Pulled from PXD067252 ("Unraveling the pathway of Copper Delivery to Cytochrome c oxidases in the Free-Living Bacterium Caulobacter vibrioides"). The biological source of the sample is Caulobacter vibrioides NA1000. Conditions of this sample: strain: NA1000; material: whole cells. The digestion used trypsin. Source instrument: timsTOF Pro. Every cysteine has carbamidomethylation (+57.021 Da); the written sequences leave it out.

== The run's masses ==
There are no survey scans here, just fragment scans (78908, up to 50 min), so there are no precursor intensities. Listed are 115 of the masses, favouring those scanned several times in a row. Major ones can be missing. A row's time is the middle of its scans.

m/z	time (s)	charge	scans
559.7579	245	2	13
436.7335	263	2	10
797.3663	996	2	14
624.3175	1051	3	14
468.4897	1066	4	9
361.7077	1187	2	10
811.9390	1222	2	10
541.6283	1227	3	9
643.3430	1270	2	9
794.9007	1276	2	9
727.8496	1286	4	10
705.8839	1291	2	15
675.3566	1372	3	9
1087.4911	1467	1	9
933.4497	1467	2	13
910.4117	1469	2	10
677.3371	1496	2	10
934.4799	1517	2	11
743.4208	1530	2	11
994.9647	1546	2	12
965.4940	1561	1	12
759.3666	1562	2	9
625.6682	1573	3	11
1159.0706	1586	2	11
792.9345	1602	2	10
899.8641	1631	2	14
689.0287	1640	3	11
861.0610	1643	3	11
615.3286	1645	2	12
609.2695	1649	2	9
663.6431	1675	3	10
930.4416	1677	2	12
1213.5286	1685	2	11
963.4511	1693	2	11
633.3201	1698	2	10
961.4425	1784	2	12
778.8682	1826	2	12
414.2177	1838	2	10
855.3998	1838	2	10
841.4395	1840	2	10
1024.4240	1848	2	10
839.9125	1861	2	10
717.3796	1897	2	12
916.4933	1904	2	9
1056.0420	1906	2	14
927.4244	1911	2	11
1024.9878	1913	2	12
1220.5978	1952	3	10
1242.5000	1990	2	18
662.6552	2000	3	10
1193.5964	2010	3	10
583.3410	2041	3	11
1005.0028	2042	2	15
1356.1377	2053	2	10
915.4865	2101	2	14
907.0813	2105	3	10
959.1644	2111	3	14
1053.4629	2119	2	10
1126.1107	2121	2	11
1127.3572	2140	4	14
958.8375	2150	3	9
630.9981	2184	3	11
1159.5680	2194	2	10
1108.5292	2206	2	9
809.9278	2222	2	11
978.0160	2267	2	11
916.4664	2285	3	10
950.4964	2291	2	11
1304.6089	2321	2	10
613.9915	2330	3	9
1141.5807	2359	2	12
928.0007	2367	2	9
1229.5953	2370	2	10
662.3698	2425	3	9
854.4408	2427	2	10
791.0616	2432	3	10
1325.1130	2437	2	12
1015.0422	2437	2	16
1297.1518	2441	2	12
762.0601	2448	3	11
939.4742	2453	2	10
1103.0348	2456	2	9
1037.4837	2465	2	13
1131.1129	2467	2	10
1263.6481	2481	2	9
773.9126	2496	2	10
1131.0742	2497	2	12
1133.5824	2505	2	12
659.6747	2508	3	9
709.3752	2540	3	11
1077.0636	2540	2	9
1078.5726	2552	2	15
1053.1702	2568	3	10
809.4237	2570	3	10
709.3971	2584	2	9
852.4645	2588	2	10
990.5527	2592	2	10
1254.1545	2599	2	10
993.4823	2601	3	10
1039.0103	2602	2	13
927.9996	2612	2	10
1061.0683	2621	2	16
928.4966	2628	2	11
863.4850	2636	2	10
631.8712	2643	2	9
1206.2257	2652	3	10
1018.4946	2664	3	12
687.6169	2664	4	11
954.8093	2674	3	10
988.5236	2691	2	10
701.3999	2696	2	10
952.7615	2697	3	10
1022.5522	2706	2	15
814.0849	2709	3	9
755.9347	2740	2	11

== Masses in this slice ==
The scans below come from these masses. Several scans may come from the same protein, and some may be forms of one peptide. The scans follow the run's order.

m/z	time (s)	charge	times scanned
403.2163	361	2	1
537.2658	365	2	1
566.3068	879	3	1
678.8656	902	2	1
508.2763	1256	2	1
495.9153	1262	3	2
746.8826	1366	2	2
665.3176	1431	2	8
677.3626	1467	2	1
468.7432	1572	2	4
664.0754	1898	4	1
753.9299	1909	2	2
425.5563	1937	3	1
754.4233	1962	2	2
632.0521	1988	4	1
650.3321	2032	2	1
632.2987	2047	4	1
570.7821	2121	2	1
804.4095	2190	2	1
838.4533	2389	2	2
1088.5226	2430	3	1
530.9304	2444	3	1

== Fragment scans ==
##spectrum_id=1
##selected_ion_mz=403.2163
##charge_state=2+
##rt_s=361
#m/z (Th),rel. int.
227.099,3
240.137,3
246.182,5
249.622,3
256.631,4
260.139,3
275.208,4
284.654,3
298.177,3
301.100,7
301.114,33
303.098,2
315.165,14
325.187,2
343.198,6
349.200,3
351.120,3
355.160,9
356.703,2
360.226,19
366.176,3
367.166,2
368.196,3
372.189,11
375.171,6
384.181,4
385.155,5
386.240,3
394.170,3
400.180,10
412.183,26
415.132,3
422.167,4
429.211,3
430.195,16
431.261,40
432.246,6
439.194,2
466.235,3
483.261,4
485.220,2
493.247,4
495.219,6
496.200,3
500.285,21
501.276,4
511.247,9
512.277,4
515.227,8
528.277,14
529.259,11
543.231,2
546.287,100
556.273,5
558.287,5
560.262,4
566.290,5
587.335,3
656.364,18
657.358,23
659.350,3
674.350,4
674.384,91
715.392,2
Match: MKDANVK
Certainty: firm, 99%
Not ruled out: none
From: Membrane alanine aminopeptidase (CCNA_01202, A0A0H3C5Y0)
Fragment ions:
246.18	y2
260.14	b2
301.11	internal-DAN
315.17	internal-KDA
343.20	y3-NH3
360.23	y3
375.17	b3
400.18	internal-DANV
429.21	internal-KDAN
431.26	y4
528.28	y5-H2O
529.26	y5-NH3
543.23	b5-NH3
546.29	y5
656.36	y6-H2O
657.36	y6-NH3
674.38	y6

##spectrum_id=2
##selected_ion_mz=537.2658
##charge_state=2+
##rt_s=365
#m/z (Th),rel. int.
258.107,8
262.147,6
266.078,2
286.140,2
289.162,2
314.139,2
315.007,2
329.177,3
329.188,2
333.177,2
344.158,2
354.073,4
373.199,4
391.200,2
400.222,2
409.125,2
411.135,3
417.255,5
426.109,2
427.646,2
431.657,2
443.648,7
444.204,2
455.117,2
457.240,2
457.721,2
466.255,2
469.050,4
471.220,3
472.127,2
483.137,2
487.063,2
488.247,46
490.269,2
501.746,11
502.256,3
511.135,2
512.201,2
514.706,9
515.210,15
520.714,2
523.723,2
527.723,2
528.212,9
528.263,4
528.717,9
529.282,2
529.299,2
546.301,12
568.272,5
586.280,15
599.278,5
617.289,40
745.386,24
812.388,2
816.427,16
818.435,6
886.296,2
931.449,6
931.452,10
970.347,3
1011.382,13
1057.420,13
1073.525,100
Match: AADAKEPESR
Certainty: firm, 99%
Not ruled out: none
From: Membrane alanine aminopeptidase (CCNA_01202, A0A0H3C5Y0)
Fragment ions:
258.11	b3
262.15	y2
373.20	y6++
391.20	y3
457.24	b5
457.72	y8-NH3++
471.22	y4-NH3
488.25	y4
501.75	y9++
528.26	prec-H2O++
568.27	b6-H2O
586.28	b6
599.28	y5-H2O
617.29	y5
745.39	y6
812.39	b8
816.43	y7
931.45	y8
1073.53	prec

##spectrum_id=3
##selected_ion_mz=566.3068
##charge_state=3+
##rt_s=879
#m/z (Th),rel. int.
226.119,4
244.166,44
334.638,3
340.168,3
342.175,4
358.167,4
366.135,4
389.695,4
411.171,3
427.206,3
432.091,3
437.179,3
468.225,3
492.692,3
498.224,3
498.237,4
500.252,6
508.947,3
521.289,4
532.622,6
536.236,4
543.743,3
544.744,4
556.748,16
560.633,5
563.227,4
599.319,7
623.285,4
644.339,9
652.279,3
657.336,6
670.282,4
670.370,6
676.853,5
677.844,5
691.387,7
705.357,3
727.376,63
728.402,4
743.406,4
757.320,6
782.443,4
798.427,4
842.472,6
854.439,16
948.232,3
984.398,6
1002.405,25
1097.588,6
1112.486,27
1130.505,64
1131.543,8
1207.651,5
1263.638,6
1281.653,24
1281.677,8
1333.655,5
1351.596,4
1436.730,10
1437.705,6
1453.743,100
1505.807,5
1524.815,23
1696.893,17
Match: TAANNKGPTVVERDPK
Certainty: firm, 98%
Not ruled out: none
From: Membrane alanine aminopeptidase (CCNA_01202, A0A0H3C5Y0)
Fragment ions:
226.12	b3-H2O
244.17	y2
340.17	b4-H2O
358.17	b4
532.62	y15+++
560.63	prec-NH3+++
644.34	y5
657.34	b7
670.37	y12++
727.38	b14++
743.41	y6
798.43	y15++
842.47	y7
1097.59	y10
1436.73	b14-NH3
1453.74	b14
1524.82	y14
1696.89	prec

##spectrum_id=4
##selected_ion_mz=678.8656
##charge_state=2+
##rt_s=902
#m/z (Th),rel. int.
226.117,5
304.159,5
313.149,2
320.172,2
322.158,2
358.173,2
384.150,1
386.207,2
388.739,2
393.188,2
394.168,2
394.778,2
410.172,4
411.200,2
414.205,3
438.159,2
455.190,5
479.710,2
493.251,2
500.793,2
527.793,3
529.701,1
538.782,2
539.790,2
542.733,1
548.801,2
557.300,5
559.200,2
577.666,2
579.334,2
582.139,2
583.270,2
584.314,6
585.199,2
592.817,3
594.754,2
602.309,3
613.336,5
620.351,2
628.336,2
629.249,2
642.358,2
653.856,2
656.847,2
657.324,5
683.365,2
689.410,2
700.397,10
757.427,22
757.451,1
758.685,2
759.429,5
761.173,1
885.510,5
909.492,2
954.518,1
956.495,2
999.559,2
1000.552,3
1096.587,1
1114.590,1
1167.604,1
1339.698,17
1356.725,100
Relative to scan 3, this peptide measures about 340.18 Da lighter. Recurring here: scan 3's b4 and b7. Moved by the same mass, divided by the ion's charge: scan 3's y5 to 304.16 (y2 here), y15++ to 628.34 (y12++ here).
Match: TAANNKGPTVVER
Certainty: firm, 99%
Not ruled out: none
From: Membrane alanine aminopeptidase (CCNA_01202, A0A0H3C5Y0)
Fragment ions:
226.12	b3-H2O
304.16	y2
358.17	b4
386.21	y3-NH3
414.21	internal-NNKG
455.19	b5-NH3
548.80	y10-NH3++
557.30	y10++
583.27	b6-NH3
584.31	y11-NH3++
592.82	y11++
628.34	y12++
657.32	b7
683.37	y6-NH3
700.40	y6
757.43	y7
885.51	y8
954.52	b10
999.56	y9
1096.59	y10-NH3
1167.60	y11-NH3

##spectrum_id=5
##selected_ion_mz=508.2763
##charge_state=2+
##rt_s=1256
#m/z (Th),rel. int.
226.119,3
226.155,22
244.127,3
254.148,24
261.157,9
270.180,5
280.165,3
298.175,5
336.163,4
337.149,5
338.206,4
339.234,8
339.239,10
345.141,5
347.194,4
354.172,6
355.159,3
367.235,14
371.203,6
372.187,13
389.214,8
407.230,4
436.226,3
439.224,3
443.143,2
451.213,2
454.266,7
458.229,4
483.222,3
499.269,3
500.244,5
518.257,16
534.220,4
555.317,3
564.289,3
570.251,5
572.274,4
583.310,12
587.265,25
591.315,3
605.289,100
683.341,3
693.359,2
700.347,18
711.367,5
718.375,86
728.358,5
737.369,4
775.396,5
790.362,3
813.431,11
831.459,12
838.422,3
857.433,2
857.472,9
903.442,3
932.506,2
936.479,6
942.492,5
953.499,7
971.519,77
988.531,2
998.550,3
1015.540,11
Match: T(-h2o)TLLSEQNK
Certainty: fair, 80%
Not ruled out: TT(-h2o)LLSEQNK (speculative, 5%)
From: Large ribosomal subunit protein uL23 (rplW, B8H4D6)
Fragment ions (first sequence):
244.13	y2-NH3
261.16	y2
270.18	a3
280.17	b3-H2O
298.18	b3
345.14	internal-SEQ
371.20	y3-H2O
372.19	y3-NH3
389.21	y3
407.23	y7-H2O++
499.27	prec-H2O++
500.24	y4-H2O
518.26	y4
605.29	y5
718.38	y6
831.46	y7
932.51	y8
1015.54	prec

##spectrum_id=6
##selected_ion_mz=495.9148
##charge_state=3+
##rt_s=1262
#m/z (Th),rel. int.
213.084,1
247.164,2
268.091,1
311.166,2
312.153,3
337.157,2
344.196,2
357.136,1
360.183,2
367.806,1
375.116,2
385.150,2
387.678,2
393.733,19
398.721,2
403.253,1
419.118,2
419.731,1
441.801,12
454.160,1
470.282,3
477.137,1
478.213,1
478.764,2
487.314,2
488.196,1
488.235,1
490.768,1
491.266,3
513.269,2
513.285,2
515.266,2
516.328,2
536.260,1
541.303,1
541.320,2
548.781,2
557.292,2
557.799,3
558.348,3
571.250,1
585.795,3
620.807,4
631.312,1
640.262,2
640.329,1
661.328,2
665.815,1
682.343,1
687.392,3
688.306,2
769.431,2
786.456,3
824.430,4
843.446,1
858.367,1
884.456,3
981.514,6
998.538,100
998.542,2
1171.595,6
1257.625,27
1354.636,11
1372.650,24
Match: LDSGDPDVEAGVRR
Certainty: firm, 99%
Not ruled out: none
From: Membrane alanine aminopeptidase (CCNA_01202, A0A0H3C5Y0)
Fragment ions:
344.20	y6++
375.12	internal-DSGD
393.73	y7++
470.28	y4-NH3
487.31	y4
488.20	b5
490.77	y9-H2O++
491.27	y9-NH3++
541.32	y5-NH3
548.78	y10-NH3++
557.29	y10++
558.35	y5
585.80	y11++
620.81	y12-NH3++
687.39	y6
769.43	y7-NH3
786.46	y7
884.46	y8-NH3
981.51	y9-NH3
998.54	y9
1257.63	y12
1354.64	y13-H2O
1372.65	y13

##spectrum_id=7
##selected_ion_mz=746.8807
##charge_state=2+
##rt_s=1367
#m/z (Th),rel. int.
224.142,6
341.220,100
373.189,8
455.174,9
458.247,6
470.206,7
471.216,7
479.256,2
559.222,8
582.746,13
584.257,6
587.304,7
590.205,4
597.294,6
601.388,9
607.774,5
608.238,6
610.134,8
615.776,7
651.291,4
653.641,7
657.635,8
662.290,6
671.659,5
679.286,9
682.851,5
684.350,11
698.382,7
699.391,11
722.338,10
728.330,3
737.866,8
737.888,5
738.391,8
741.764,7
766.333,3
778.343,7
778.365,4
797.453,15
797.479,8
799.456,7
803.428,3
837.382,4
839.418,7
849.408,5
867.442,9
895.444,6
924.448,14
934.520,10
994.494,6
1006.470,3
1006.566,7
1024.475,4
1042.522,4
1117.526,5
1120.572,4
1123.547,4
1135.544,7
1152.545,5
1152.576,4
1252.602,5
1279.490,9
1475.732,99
Match: QLMDHAVAGTQPPK
Certainty: good, 90%
Not ruled out: none
From: OmdA-family protein (CCNA_01299, A0A0H3C7M3)
Fragment ions:
224.14	b2-H2O
341.22	y3
373.19	b3
470.21	b4-H2O
679.29	b6-NH3
682.85	y13++
698.38	y7
797.45	y8
1006.47	b10-H2O
1120.57	y11
1152.55	b11

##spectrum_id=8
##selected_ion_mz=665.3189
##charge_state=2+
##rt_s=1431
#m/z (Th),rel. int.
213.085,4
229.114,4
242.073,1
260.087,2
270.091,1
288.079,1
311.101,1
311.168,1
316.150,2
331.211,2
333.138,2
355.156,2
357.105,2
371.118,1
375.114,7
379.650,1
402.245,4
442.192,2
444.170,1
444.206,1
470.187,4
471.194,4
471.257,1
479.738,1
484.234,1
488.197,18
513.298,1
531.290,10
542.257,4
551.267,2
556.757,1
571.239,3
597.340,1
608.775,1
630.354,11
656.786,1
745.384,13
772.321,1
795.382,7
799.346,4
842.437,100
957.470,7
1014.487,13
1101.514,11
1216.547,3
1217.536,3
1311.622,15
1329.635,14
Compared with scan 6, the neutral mass is about 156.10 Da lighter. The peaks in common include that scan's b5. Moved by the same mass: that scan's y4 to 331.21 (y3 here), y5 to 402.25 (y4 here), y6 to 531.29 (y5 here), y7 to 630.35 (y6 here), y9 to 842.44 (y8 here).
Match: LDSGDPDVEAGVR
Certainty: firm, 99%
Not ruled out: none
From: Membrane alanine aminopeptidase (CCNA_01202, A0A0H3C5Y0)
Fragment ions:
213.09	internal-DP
260.09	internal-DSG
316.15	b3
331.21	y3
355.16	b4-H2O
375.11	internal-DSGD
402.25	y4
470.19	b5-H2O
488.20	b5
531.29	y5
542.26	y11-H2O++
551.27	y11++
608.78	y12++
630.35	y6
745.38	y7
799.35	b8
842.44	y8
957.47	y9
1014.49	y10
1101.51	y11
1216.55	y12
1329.64	prec

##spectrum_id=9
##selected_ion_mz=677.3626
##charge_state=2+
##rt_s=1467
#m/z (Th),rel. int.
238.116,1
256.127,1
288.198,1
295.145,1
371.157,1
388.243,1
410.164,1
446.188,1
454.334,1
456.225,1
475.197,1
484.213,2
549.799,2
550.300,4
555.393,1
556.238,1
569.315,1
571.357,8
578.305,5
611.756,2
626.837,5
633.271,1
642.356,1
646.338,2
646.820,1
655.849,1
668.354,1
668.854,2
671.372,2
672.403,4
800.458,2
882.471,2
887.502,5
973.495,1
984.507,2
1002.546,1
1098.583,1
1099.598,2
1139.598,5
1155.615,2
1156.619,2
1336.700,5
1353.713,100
Match: TPGPNSQTPSVIR
Certainty: firm, 99%
Not ruled out: none
From: OmdA-family protein (CCNA_01299, A0A0H3C7M3)
Fragment ions:
238.12	b3-H2O
256.13	b3
288.20	y2
549.80	y10++
569.32	y11-H2O++
571.36	y5
578.31	y11++
626.84	y12++
668.35	prec-H2O++
668.85	prec-NH3++
672.40	y6
800.46	y7
887.50	y8
984.51	y9-NH3
1098.58	y10
1155.62	y11
1156.62	y11 13C
1353.71	prec

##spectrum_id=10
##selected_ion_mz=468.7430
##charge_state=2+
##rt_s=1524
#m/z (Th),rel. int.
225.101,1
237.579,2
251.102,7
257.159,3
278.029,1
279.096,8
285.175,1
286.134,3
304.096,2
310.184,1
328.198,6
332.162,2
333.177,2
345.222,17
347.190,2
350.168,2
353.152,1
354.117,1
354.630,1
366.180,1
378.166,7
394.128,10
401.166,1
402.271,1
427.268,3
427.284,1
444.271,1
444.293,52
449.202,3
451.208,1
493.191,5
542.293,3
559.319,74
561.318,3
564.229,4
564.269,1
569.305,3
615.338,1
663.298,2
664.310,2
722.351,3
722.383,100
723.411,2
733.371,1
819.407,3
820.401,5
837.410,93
Match: VDYDVAVR
Certainty: firm, 99%
Not ruled out: none
From: Membrane alanine aminopeptidase (CCNA_01202, A0A0H3C5Y0)
Fragment ions:
251.10	internal-DY-CO
257.16	y2-NH3
279.10	internal-DY
328.20	y3-NH3
345.22	y3
350.17	a3
378.17	b3
394.13	internal-DYD
427.27	y4-NH3
444.29	y4
449.20	internal-YDVA
493.19	b4
542.29	y5-NH3
559.32	y5
663.30	b6
722.38	y6
819.41	y7-H2O
837.41	y7

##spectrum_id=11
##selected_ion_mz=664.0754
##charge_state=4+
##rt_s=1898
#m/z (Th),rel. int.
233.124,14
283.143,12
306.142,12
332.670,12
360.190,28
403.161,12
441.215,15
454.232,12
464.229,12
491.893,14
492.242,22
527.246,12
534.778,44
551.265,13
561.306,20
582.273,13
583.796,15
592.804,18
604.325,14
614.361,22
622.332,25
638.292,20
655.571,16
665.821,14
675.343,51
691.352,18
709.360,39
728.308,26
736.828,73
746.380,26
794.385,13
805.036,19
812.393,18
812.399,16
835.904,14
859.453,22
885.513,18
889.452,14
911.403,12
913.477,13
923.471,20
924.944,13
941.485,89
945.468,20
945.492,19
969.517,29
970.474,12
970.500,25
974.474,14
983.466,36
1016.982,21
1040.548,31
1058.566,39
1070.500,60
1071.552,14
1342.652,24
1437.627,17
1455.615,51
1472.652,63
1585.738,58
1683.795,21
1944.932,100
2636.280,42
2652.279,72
Match: KIGADHSPYVICELSGNHNGSLER
Certainty: good, 90%
Not ruled out: none
From: NeuB-family N-acetylneuraminate synthase (CCNA_02961, A0A0H3CBW2)
Fragment ions:
360.19	internal-PYV
492.24	y9++
527.25	y10-NH3++
534.78	b10++
561.31	y5
604.33	b6-H2O
622.33	b6
675.34	y6
691.35	b7-H2O
709.36	b7
728.31	y13-NH3++
736.83	y13++
794.39	y7-H2O
812.40	y7
835.90	b15++
983.47	y9
1070.50	y10
1455.62	y13-NH3
1472.65	y13
1585.74	y14
1944.93	y17

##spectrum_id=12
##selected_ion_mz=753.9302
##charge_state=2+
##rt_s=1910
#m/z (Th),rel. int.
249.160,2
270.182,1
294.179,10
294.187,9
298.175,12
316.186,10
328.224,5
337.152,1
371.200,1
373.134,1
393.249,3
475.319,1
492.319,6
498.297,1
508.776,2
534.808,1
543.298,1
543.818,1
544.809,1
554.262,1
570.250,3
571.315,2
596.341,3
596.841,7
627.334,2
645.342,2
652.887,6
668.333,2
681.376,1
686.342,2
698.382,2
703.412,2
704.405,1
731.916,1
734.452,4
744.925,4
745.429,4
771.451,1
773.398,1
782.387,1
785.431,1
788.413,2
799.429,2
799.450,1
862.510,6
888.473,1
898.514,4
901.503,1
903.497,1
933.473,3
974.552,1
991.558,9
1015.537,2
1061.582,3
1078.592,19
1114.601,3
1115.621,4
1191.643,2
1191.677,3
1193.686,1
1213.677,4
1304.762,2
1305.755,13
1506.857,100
Match: TTLLSEQNKVVFK
Certainty: firm, 99%
Not ruled out: none
From: Large ribosomal subunit protein uL23 (rplW, B8H4D6)
Fragment ions:
294.18	y2
298.18	b3-H2O
316.19	b3
328.22	internal-TLL
371.20	internal-QNK
393.25	y3
492.32	y4
498.30	b5-H2O
596.34	y10++
627.33	b6-H2O
645.34	b6
652.89	y11++
703.41	y12++
734.45	y6
744.93	prec-H2O++
745.43	prec-NH3++
773.40	b7
862.51	y7
991.56	y8
1015.54	b9
1061.58	y9-NH3
1078.59	y9
1114.60	b10
1191.68	y10
1213.68	b11
1304.76	y11
1506.86	prec

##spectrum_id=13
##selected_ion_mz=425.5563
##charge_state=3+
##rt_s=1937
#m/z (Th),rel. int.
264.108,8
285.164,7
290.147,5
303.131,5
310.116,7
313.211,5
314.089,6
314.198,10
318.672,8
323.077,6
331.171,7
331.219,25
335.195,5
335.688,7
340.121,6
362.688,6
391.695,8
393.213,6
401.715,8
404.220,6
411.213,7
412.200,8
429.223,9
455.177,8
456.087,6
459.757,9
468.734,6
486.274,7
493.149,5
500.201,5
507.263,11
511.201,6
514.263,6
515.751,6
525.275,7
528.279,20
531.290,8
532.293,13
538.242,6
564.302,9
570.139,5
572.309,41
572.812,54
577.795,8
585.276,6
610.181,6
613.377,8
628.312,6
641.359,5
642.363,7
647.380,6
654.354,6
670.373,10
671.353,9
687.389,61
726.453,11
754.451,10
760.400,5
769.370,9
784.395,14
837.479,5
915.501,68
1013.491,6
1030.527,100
Match: MIDLDQIDRR
Certainty: firm, 99%
Not ruled out: none
From: AsnC-family transcriptional regulator (CCNA_00432, A0A0H3C5E2)
Fragment ions:
313.21	y2-H2O
331.22	y2
335.20	y5-H2O++
335.69	y5-NH3++
401.72	y6++
429.22	y3-NH3
572.31	y9++
572.81	y9++ 13C
687.39	y5
915.50	y7
1030.53	y8

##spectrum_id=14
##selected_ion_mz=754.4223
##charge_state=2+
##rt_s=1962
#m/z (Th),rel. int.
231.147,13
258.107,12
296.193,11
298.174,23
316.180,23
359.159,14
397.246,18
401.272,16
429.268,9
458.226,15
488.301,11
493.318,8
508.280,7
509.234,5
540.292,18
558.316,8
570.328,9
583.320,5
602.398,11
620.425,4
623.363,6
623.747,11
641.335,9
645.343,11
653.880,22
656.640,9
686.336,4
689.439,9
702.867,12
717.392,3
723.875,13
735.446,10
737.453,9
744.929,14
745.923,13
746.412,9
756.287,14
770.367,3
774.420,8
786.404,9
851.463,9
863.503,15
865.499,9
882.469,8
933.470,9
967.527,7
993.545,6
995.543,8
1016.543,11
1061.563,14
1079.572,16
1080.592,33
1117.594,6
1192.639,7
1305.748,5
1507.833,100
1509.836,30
Relative to scan 12, this peptide measures about 0.98 Da heavier. Shared peaks include scan 12's b6. Shifted by that mass: that scan's b9 to 1016.54, y6 to 735.45, y7 to 863.50, y9 to 1079.57, y10 to 1192.64.
Match: TTLLSEQN(deam)KVVFK
Certainty: good, 95%
Not ruled out: none
From: Large ribosomal subunit protein uL23 (rplW, B8H4D6)
Fragment ions:
298.17	b3-H2O
429.27	b4
458.23	internal-LSEQ
540.29	y9++
620.43	y5
645.34	b6
735.45	y6
745.92	prec-NH3++
863.50	y7
1016.54	b9
1061.56	y9-H2O
1079.57	y9
1192.64	y10
1305.75	y11

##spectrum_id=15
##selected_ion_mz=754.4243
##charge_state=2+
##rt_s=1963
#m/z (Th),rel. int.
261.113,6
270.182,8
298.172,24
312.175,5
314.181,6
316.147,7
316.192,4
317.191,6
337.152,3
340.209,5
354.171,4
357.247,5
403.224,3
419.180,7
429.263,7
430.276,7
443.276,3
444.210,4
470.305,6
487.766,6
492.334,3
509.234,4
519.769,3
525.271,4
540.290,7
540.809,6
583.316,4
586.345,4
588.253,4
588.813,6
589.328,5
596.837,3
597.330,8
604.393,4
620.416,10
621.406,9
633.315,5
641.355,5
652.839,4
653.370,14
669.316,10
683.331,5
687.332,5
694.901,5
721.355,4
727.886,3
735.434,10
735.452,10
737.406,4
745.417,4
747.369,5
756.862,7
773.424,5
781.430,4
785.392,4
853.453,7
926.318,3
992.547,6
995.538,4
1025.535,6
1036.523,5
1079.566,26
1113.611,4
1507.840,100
Same precursor as scan 14 and at about the same time. The peaks in common include that scan's b4, y5, y6, y9 and y9++.
Match: TTLLSEQN(deam)KVVFK
Certainty: good, 85%
Not ruled out: TTLLSEQ(deam)NKVVFK (speculative, 5%)
From: Large ribosomal subunit protein uL23 (rplW, B8H4D6)
Fragment ions (first sequence):
298.17	b3-H2O
316.19	b3
429.26	b4
487.77	y8-H2O++
540.29	y9++
596.84	y10++
620.42	y5
653.37	y11++
694.90	y12-H2O++
735.43	y6
745.42	prec-H2O++
992.55	y8
1079.57	y9
1507.84	prec

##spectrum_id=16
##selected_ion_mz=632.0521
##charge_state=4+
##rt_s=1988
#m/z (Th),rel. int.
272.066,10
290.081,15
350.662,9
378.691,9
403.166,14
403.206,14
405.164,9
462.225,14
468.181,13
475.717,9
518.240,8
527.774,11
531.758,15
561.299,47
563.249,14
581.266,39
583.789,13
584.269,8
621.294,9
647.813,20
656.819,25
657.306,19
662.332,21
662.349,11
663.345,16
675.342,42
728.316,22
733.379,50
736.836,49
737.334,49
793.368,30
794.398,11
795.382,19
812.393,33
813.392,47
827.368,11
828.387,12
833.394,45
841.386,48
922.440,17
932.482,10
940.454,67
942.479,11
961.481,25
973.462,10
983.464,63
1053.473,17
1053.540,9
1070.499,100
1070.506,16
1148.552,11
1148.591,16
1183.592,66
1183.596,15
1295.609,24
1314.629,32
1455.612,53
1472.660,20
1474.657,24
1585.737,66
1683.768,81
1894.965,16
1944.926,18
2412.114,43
Relative to scan 11, this peptide measures about 128.09 Da lighter. The peaks in common include that scan's y6, y7, y9, y10, y13, y13++, y14 and y17. Shifted by that mass: scan 11's b7 to 581.27 (b6 here).
Match: IGADHSPYVICELSGNHNGSLER
Certainty: firm, 99%
Not ruled out: none
From: NeuB-family N-acetylneuraminate synthase (CCNA_02961, A0A0H3CBW2)
Fragment ions:
290.08	internal-CE
403.17	internal-ICE
561.30	y5
563.25	b6-H2O
581.27	b6
583.79	y11-NH3++
647.81	y12-H2O++
656.82	y12++
675.34	y6
728.32	y13-NH3++
736.84	y13++
737.33	y13++ 13C
793.37	y14++
794.40	y7-H2O
795.38	y7-NH3
812.39	y7
813.39	a8
841.39	b8
922.44	b9-H2O
940.45	b9
983.46	y9
1053.47	y10-NH3
1053.54	b10
1070.50	y10
1183.59	y11
1295.61	y12-NH3
1455.61	y13-NH3
1472.66	y13
1585.74	y14
1944.93	y17
2412.11	y22
Another precursor seems to contribute: HYKGEAFVEVASLDEAK (3+, m/z 631.65): y6 662.33, y7 733.38, b7 833.39, y9 961.48

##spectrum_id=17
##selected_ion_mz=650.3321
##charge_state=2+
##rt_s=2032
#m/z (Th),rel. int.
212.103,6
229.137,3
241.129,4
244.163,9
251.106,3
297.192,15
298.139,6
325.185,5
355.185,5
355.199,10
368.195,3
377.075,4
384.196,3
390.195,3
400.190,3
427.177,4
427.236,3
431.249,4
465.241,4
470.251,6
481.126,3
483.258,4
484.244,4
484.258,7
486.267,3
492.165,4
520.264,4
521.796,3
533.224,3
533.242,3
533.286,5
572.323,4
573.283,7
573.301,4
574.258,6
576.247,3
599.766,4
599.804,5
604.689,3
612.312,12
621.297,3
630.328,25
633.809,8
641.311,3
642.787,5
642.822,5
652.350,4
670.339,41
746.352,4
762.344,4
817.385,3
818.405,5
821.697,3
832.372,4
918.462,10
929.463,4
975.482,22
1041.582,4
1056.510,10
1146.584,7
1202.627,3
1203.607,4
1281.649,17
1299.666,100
Match: PGGLGTFPAEEPK
Certainty: firm, 99%
Not ruled out: none
From: Membrane alanine aminopeptidase (CCNA_01202, A0A0H3C5Y0)
Fragment ions:
212.10	b3
244.16	y2
297.19	a4
298.14	internal-PAE
325.19	b4
355.20	y3-H2O
465.24	b6-H2O
483.26	b6
484.24	y4-H2O
573.28	y5
573.30	y11++
612.31	b7-H2O
630.33	b7
670.34	y6
918.46	y8
975.48	y9
1056.51	b11
1202.63	y12
1299.67	prec

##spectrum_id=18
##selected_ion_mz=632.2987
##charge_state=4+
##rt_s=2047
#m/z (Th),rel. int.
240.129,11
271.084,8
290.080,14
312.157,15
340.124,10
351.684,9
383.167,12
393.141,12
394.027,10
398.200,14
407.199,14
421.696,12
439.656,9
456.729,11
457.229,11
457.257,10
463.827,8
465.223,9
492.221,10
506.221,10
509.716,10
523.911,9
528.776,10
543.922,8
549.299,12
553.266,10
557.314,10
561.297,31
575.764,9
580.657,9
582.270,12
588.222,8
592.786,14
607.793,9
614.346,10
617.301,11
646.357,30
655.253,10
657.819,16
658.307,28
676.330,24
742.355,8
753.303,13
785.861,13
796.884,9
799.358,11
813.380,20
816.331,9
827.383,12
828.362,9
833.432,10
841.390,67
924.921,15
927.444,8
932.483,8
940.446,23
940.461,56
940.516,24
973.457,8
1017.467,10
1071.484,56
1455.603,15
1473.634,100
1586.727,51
Relative to scan 16, this peptide measures about 0.99 Da heavier. Recurring here: that scan's b8, b9 and y5. Moved by the same mass: that scan's y6 to 676.33, y7 to 813.38, y10 to 1071.48, y13 to 1473.63, y14 to 1586.73.
Match: IGADHSPYVICELSGNHN(deam)GSLER
Certainty: firm, 99%
Not ruled out: none
From: NeuB-family N-acetylneuraminate synthase (CCNA_02961, A0A0H3CBW2)
Fragment ions:
290.08	internal-CE
340.12	internal-DHS
407.20	y7++
561.30	y5
592.79	y11++
658.31	y6-H2O
676.33	y6
813.38	y7
841.39	b8
924.92	y16++
927.44	y8
940.45	b9
973.46	y17++
1071.48	y10
1455.60	y13-H2O
1473.63	y13
1586.73	y14

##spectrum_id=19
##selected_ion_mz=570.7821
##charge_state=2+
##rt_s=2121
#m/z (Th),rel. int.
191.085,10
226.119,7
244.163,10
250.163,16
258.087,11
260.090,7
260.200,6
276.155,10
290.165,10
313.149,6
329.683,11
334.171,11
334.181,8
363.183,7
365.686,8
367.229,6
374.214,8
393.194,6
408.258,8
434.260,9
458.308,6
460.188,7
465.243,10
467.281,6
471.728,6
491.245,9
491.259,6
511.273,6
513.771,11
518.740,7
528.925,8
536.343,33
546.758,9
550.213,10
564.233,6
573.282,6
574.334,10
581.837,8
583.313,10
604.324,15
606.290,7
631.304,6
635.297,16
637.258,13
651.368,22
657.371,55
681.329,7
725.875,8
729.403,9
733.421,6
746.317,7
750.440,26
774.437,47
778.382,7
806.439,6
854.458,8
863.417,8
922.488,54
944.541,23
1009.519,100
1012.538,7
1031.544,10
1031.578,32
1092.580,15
Match: MSGDVDYLLK
Certainty: firm, 99%
Not ruled out: none
From: AsnC-family transcriptional regulator (CCNA_00432, A0A0H3C5E2)
Fragment ions:
191.09	a2
258.09	b3-H2O
260.20	y2
536.34	y4
651.37	y5
733.42	y6-NH3
750.44	y6
922.49	y8
1009.52	y9

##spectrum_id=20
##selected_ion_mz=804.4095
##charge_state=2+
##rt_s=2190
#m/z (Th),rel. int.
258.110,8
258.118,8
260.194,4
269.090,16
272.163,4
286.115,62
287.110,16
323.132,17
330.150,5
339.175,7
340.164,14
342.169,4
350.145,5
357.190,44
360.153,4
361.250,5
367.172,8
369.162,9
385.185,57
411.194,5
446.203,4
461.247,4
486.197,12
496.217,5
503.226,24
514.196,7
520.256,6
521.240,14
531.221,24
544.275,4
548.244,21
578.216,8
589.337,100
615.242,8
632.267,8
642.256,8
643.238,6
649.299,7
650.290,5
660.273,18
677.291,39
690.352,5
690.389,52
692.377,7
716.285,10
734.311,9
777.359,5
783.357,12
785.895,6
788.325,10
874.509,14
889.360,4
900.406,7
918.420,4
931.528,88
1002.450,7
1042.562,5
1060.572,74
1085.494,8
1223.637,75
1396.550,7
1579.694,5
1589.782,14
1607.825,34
Match: GNNVYEGAITPMTLK
Certainty: firm, 99%
Not ruled out: none
From: Membrane alanine aminopeptidase (CCNA_01202, A0A0H3C5Y0)
Fragment ions:
258.11	internal-EGA
258.12	a3
260.19	y2
269.09	b3-NH3
286.12	b3
330.15	internal-TPM
357.19	a4
361.25	y3
367.17	b4-H2O
385.19	b4
520.26	a5
531.22	b5-NH3
548.24	b5
589.34	y5
649.30	a6
660.27	b6-NH3
677.29	b6
690.39	y6
734.31	b7
788.33	b8-NH3
874.51	y8
918.42	b9
931.53	y9
1002.45	b10-NH3
1042.56	y10-H2O
1060.57	y10
1223.64	y11

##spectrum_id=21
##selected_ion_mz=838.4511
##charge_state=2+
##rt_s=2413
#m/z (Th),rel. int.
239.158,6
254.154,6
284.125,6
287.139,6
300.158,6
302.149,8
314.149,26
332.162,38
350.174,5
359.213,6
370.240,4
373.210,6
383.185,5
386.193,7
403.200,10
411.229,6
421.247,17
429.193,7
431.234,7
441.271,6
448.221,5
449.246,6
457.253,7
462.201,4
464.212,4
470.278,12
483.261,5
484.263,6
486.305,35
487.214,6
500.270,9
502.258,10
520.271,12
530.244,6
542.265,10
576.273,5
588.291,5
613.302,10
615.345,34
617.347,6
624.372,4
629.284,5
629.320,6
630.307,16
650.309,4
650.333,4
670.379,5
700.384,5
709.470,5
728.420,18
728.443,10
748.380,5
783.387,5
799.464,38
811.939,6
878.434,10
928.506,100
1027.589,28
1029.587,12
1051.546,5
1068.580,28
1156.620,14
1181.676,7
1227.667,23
Match: FTTVAEVEALEPTIR
Certainty: firm, 99%
Not ruled out: none
From: OmdA-family protein (CCNA_01299, A0A0H3C7M3)
Fragment ions:
332.16	b3-H2O
350.17	b3
373.21	internal-TTVA
421.25	a4
431.23	b4-H2O
449.25	b4
486.31	y4
502.26	b5-H2O
520.27	b5
615.35	y5
728.42	y6
748.38	b7
799.46	y7
928.51	y8
1027.59	y9
1156.62	y10
1227.67	y11

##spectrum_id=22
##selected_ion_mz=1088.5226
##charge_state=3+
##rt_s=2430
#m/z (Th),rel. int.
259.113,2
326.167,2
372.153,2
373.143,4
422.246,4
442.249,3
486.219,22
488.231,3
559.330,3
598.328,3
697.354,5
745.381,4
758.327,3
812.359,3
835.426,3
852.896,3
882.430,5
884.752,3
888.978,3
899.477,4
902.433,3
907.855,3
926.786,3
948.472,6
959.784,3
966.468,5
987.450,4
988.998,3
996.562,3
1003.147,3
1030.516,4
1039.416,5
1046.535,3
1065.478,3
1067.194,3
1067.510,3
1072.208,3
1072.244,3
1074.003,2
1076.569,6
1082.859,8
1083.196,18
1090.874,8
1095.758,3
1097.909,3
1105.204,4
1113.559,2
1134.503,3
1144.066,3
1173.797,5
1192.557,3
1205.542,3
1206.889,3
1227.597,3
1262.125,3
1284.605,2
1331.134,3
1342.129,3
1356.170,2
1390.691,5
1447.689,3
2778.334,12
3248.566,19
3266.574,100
Match: GAELDPLWETADADRGNNVYEGAITPM(ox)TLK
Certainty: tentative, 60%
Not ruled out: none
From: Membrane alanine aminopeptidase (CCNA_01202, A0A0H3C5Y0), if the peptide is right
Fragment ions:
486.22	b5
882.43	b8
1067.19	prec-CH4SO+++
1067.51	y20-H2O++
1076.57	y10
1284.61	y23++
2778.33	y25

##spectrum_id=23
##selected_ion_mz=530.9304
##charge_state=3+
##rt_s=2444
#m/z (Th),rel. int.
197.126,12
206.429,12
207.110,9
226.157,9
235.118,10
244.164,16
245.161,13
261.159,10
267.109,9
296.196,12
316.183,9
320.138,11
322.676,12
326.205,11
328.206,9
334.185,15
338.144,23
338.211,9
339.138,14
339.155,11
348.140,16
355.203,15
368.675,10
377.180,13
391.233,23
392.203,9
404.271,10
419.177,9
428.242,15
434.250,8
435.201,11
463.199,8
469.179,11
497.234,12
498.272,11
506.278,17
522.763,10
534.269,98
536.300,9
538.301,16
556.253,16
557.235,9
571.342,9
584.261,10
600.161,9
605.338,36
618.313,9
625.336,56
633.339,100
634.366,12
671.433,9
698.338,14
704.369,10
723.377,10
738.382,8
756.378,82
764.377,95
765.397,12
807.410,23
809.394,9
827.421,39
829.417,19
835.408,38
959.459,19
Match: AEHPVVMAMSFFPK
Certainty: firm, 99%
Not ruled out: none
From: Membrane alanine aminopeptidase (CCNA_01202, A0A0H3C5Y0)
Fragment ions:
226.16	y2-H2O
235.12	internal-HP
244.16	y2
267.11	internal-EH
296.20	internal-PVV
320.14	b3-H2O
334.19	internal-HPV
338.14	b3
391.23	y3
435.20	b4
498.27	internal-PVVMA
534.27	b5
538.30	y4
605.34	a6
618.31	y11-H2O++
625.34	y5
633.34	b6
756.38	y6
764.38	b7
809.39	y7-H2O
827.42	y7
835.41	b8

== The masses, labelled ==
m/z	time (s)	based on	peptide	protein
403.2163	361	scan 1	MKDANVK	Membrane alanine aminopeptidase (A0A0H3C5Y0)
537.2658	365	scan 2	AADAKEPESR	Membrane alanine aminopeptidase (A0A0H3C5Y0)
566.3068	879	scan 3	TAANNKGPTVVERDPK	Membrane alanine aminopeptidase (A0A0H3C5Y0)
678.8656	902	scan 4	TAANNKGPTVVER	Membrane alanine aminopeptidase (A0A0H3C5Y0)
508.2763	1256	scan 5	T(-h2o)TLLSEQNK (site uncertain)	rplW
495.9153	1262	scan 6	LDSGDPDVEAGVRR	Membrane alanine aminopeptidase (A0A0H3C5Y0)
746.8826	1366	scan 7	QLMDHAVAGTQPPK	OmdA-family protein (A0A0H3C7M3)
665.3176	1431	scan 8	LDSGDPDVEAGVR	Membrane alanine aminopeptidase (A0A0H3C5Y0)
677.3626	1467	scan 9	TPGPNSQTPSVIR	OmdA-family protein (A0A0H3C7M3)
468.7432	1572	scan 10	VDYDVAVR	Membrane alanine aminopeptidase (A0A0H3C5Y0)
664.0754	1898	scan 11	KIGADHSPYVICELSGNHNGSLER	NeuB-family N-acetylneuraminate synthase (A0A0H3CBW2)
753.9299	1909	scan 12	TTLLSEQNKVVFK	rplW
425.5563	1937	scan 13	MIDLDQIDRR	AsnC-family transcriptional regulator (A0A0H3C5E2)
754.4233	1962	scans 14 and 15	TTLLSEQN(deam)KVVFK	rplW
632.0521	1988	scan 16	IGADHSPYVICELSGNHNGSLER	NeuB-family N-acetylneuraminate synthase (A0A0H3CBW2)
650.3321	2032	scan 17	PGGLGTFPAEEPK	Membrane alanine aminopeptidase (A0A0H3C5Y0)
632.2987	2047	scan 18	IGADHSPYVICELSGNHN(deam)GSLER	NeuB-family N-acetylneuraminate synthase (A0A0H3CBW2)
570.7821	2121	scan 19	MSGDVDYLLK	AsnC-family transcriptional regulator (A0A0H3C5E2)
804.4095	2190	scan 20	GNNVYEGAITPMTLK	Membrane alanine aminopeptidase (A0A0H3C5Y0)
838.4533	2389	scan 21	FTTVAEVEALEPTIR	OmdA-family protein (A0A0H3C7M3)
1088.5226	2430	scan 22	GAELDPLWETADADRGNNVYEGAITPM(ox)TLK (uncertain)	Membrane alanine aminopeptidase (A0A0H3C5Y0), if the peptide is right
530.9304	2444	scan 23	AEHPVVMAMSFFPK	Membrane alanine aminopeptidase (A0A0H3C5Y0)

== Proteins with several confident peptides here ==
- Scans 1, 2, 3, 4, 6, 8, 10, 17, 20 and 23: 10 peptides of Membrane alanine aminopeptidase (CCNA_01202, A0A0H3C5Y0). These scans cover residues 71-78, 354-367, 604-643, 755-769, 780-786 and 789-801 of its 807 residues. Scan 22 may belong here too.
- Scans 5, 12, 14 and 15: 2 peptides of Large ribosomal subunit protein uL23 (rplW, B8H4D6). These scans cover residues 20-32 of its 98 residues.
- Scans 7, 9 and 21: 3 peptides of OmdA-family protein (CCNA_01299, A0A0H3C7M3). These scans cover residues 94-121 and 126-139 of its 208 residues.
- Scans 11, 16 and 18: 2 peptides of NeuB-family N-acetylneuraminate synthase (CCNA_02961, A0A0H3CBW2). These scans cover residues 18-41 of its 356 residues.
- Scans 13 and 19: 2 peptides of AsnC-family transcriptional regulator (CCNA_00432, A0A0H3C5E2). These scans cover residues 10-19 and 110-119 of its 164 residues.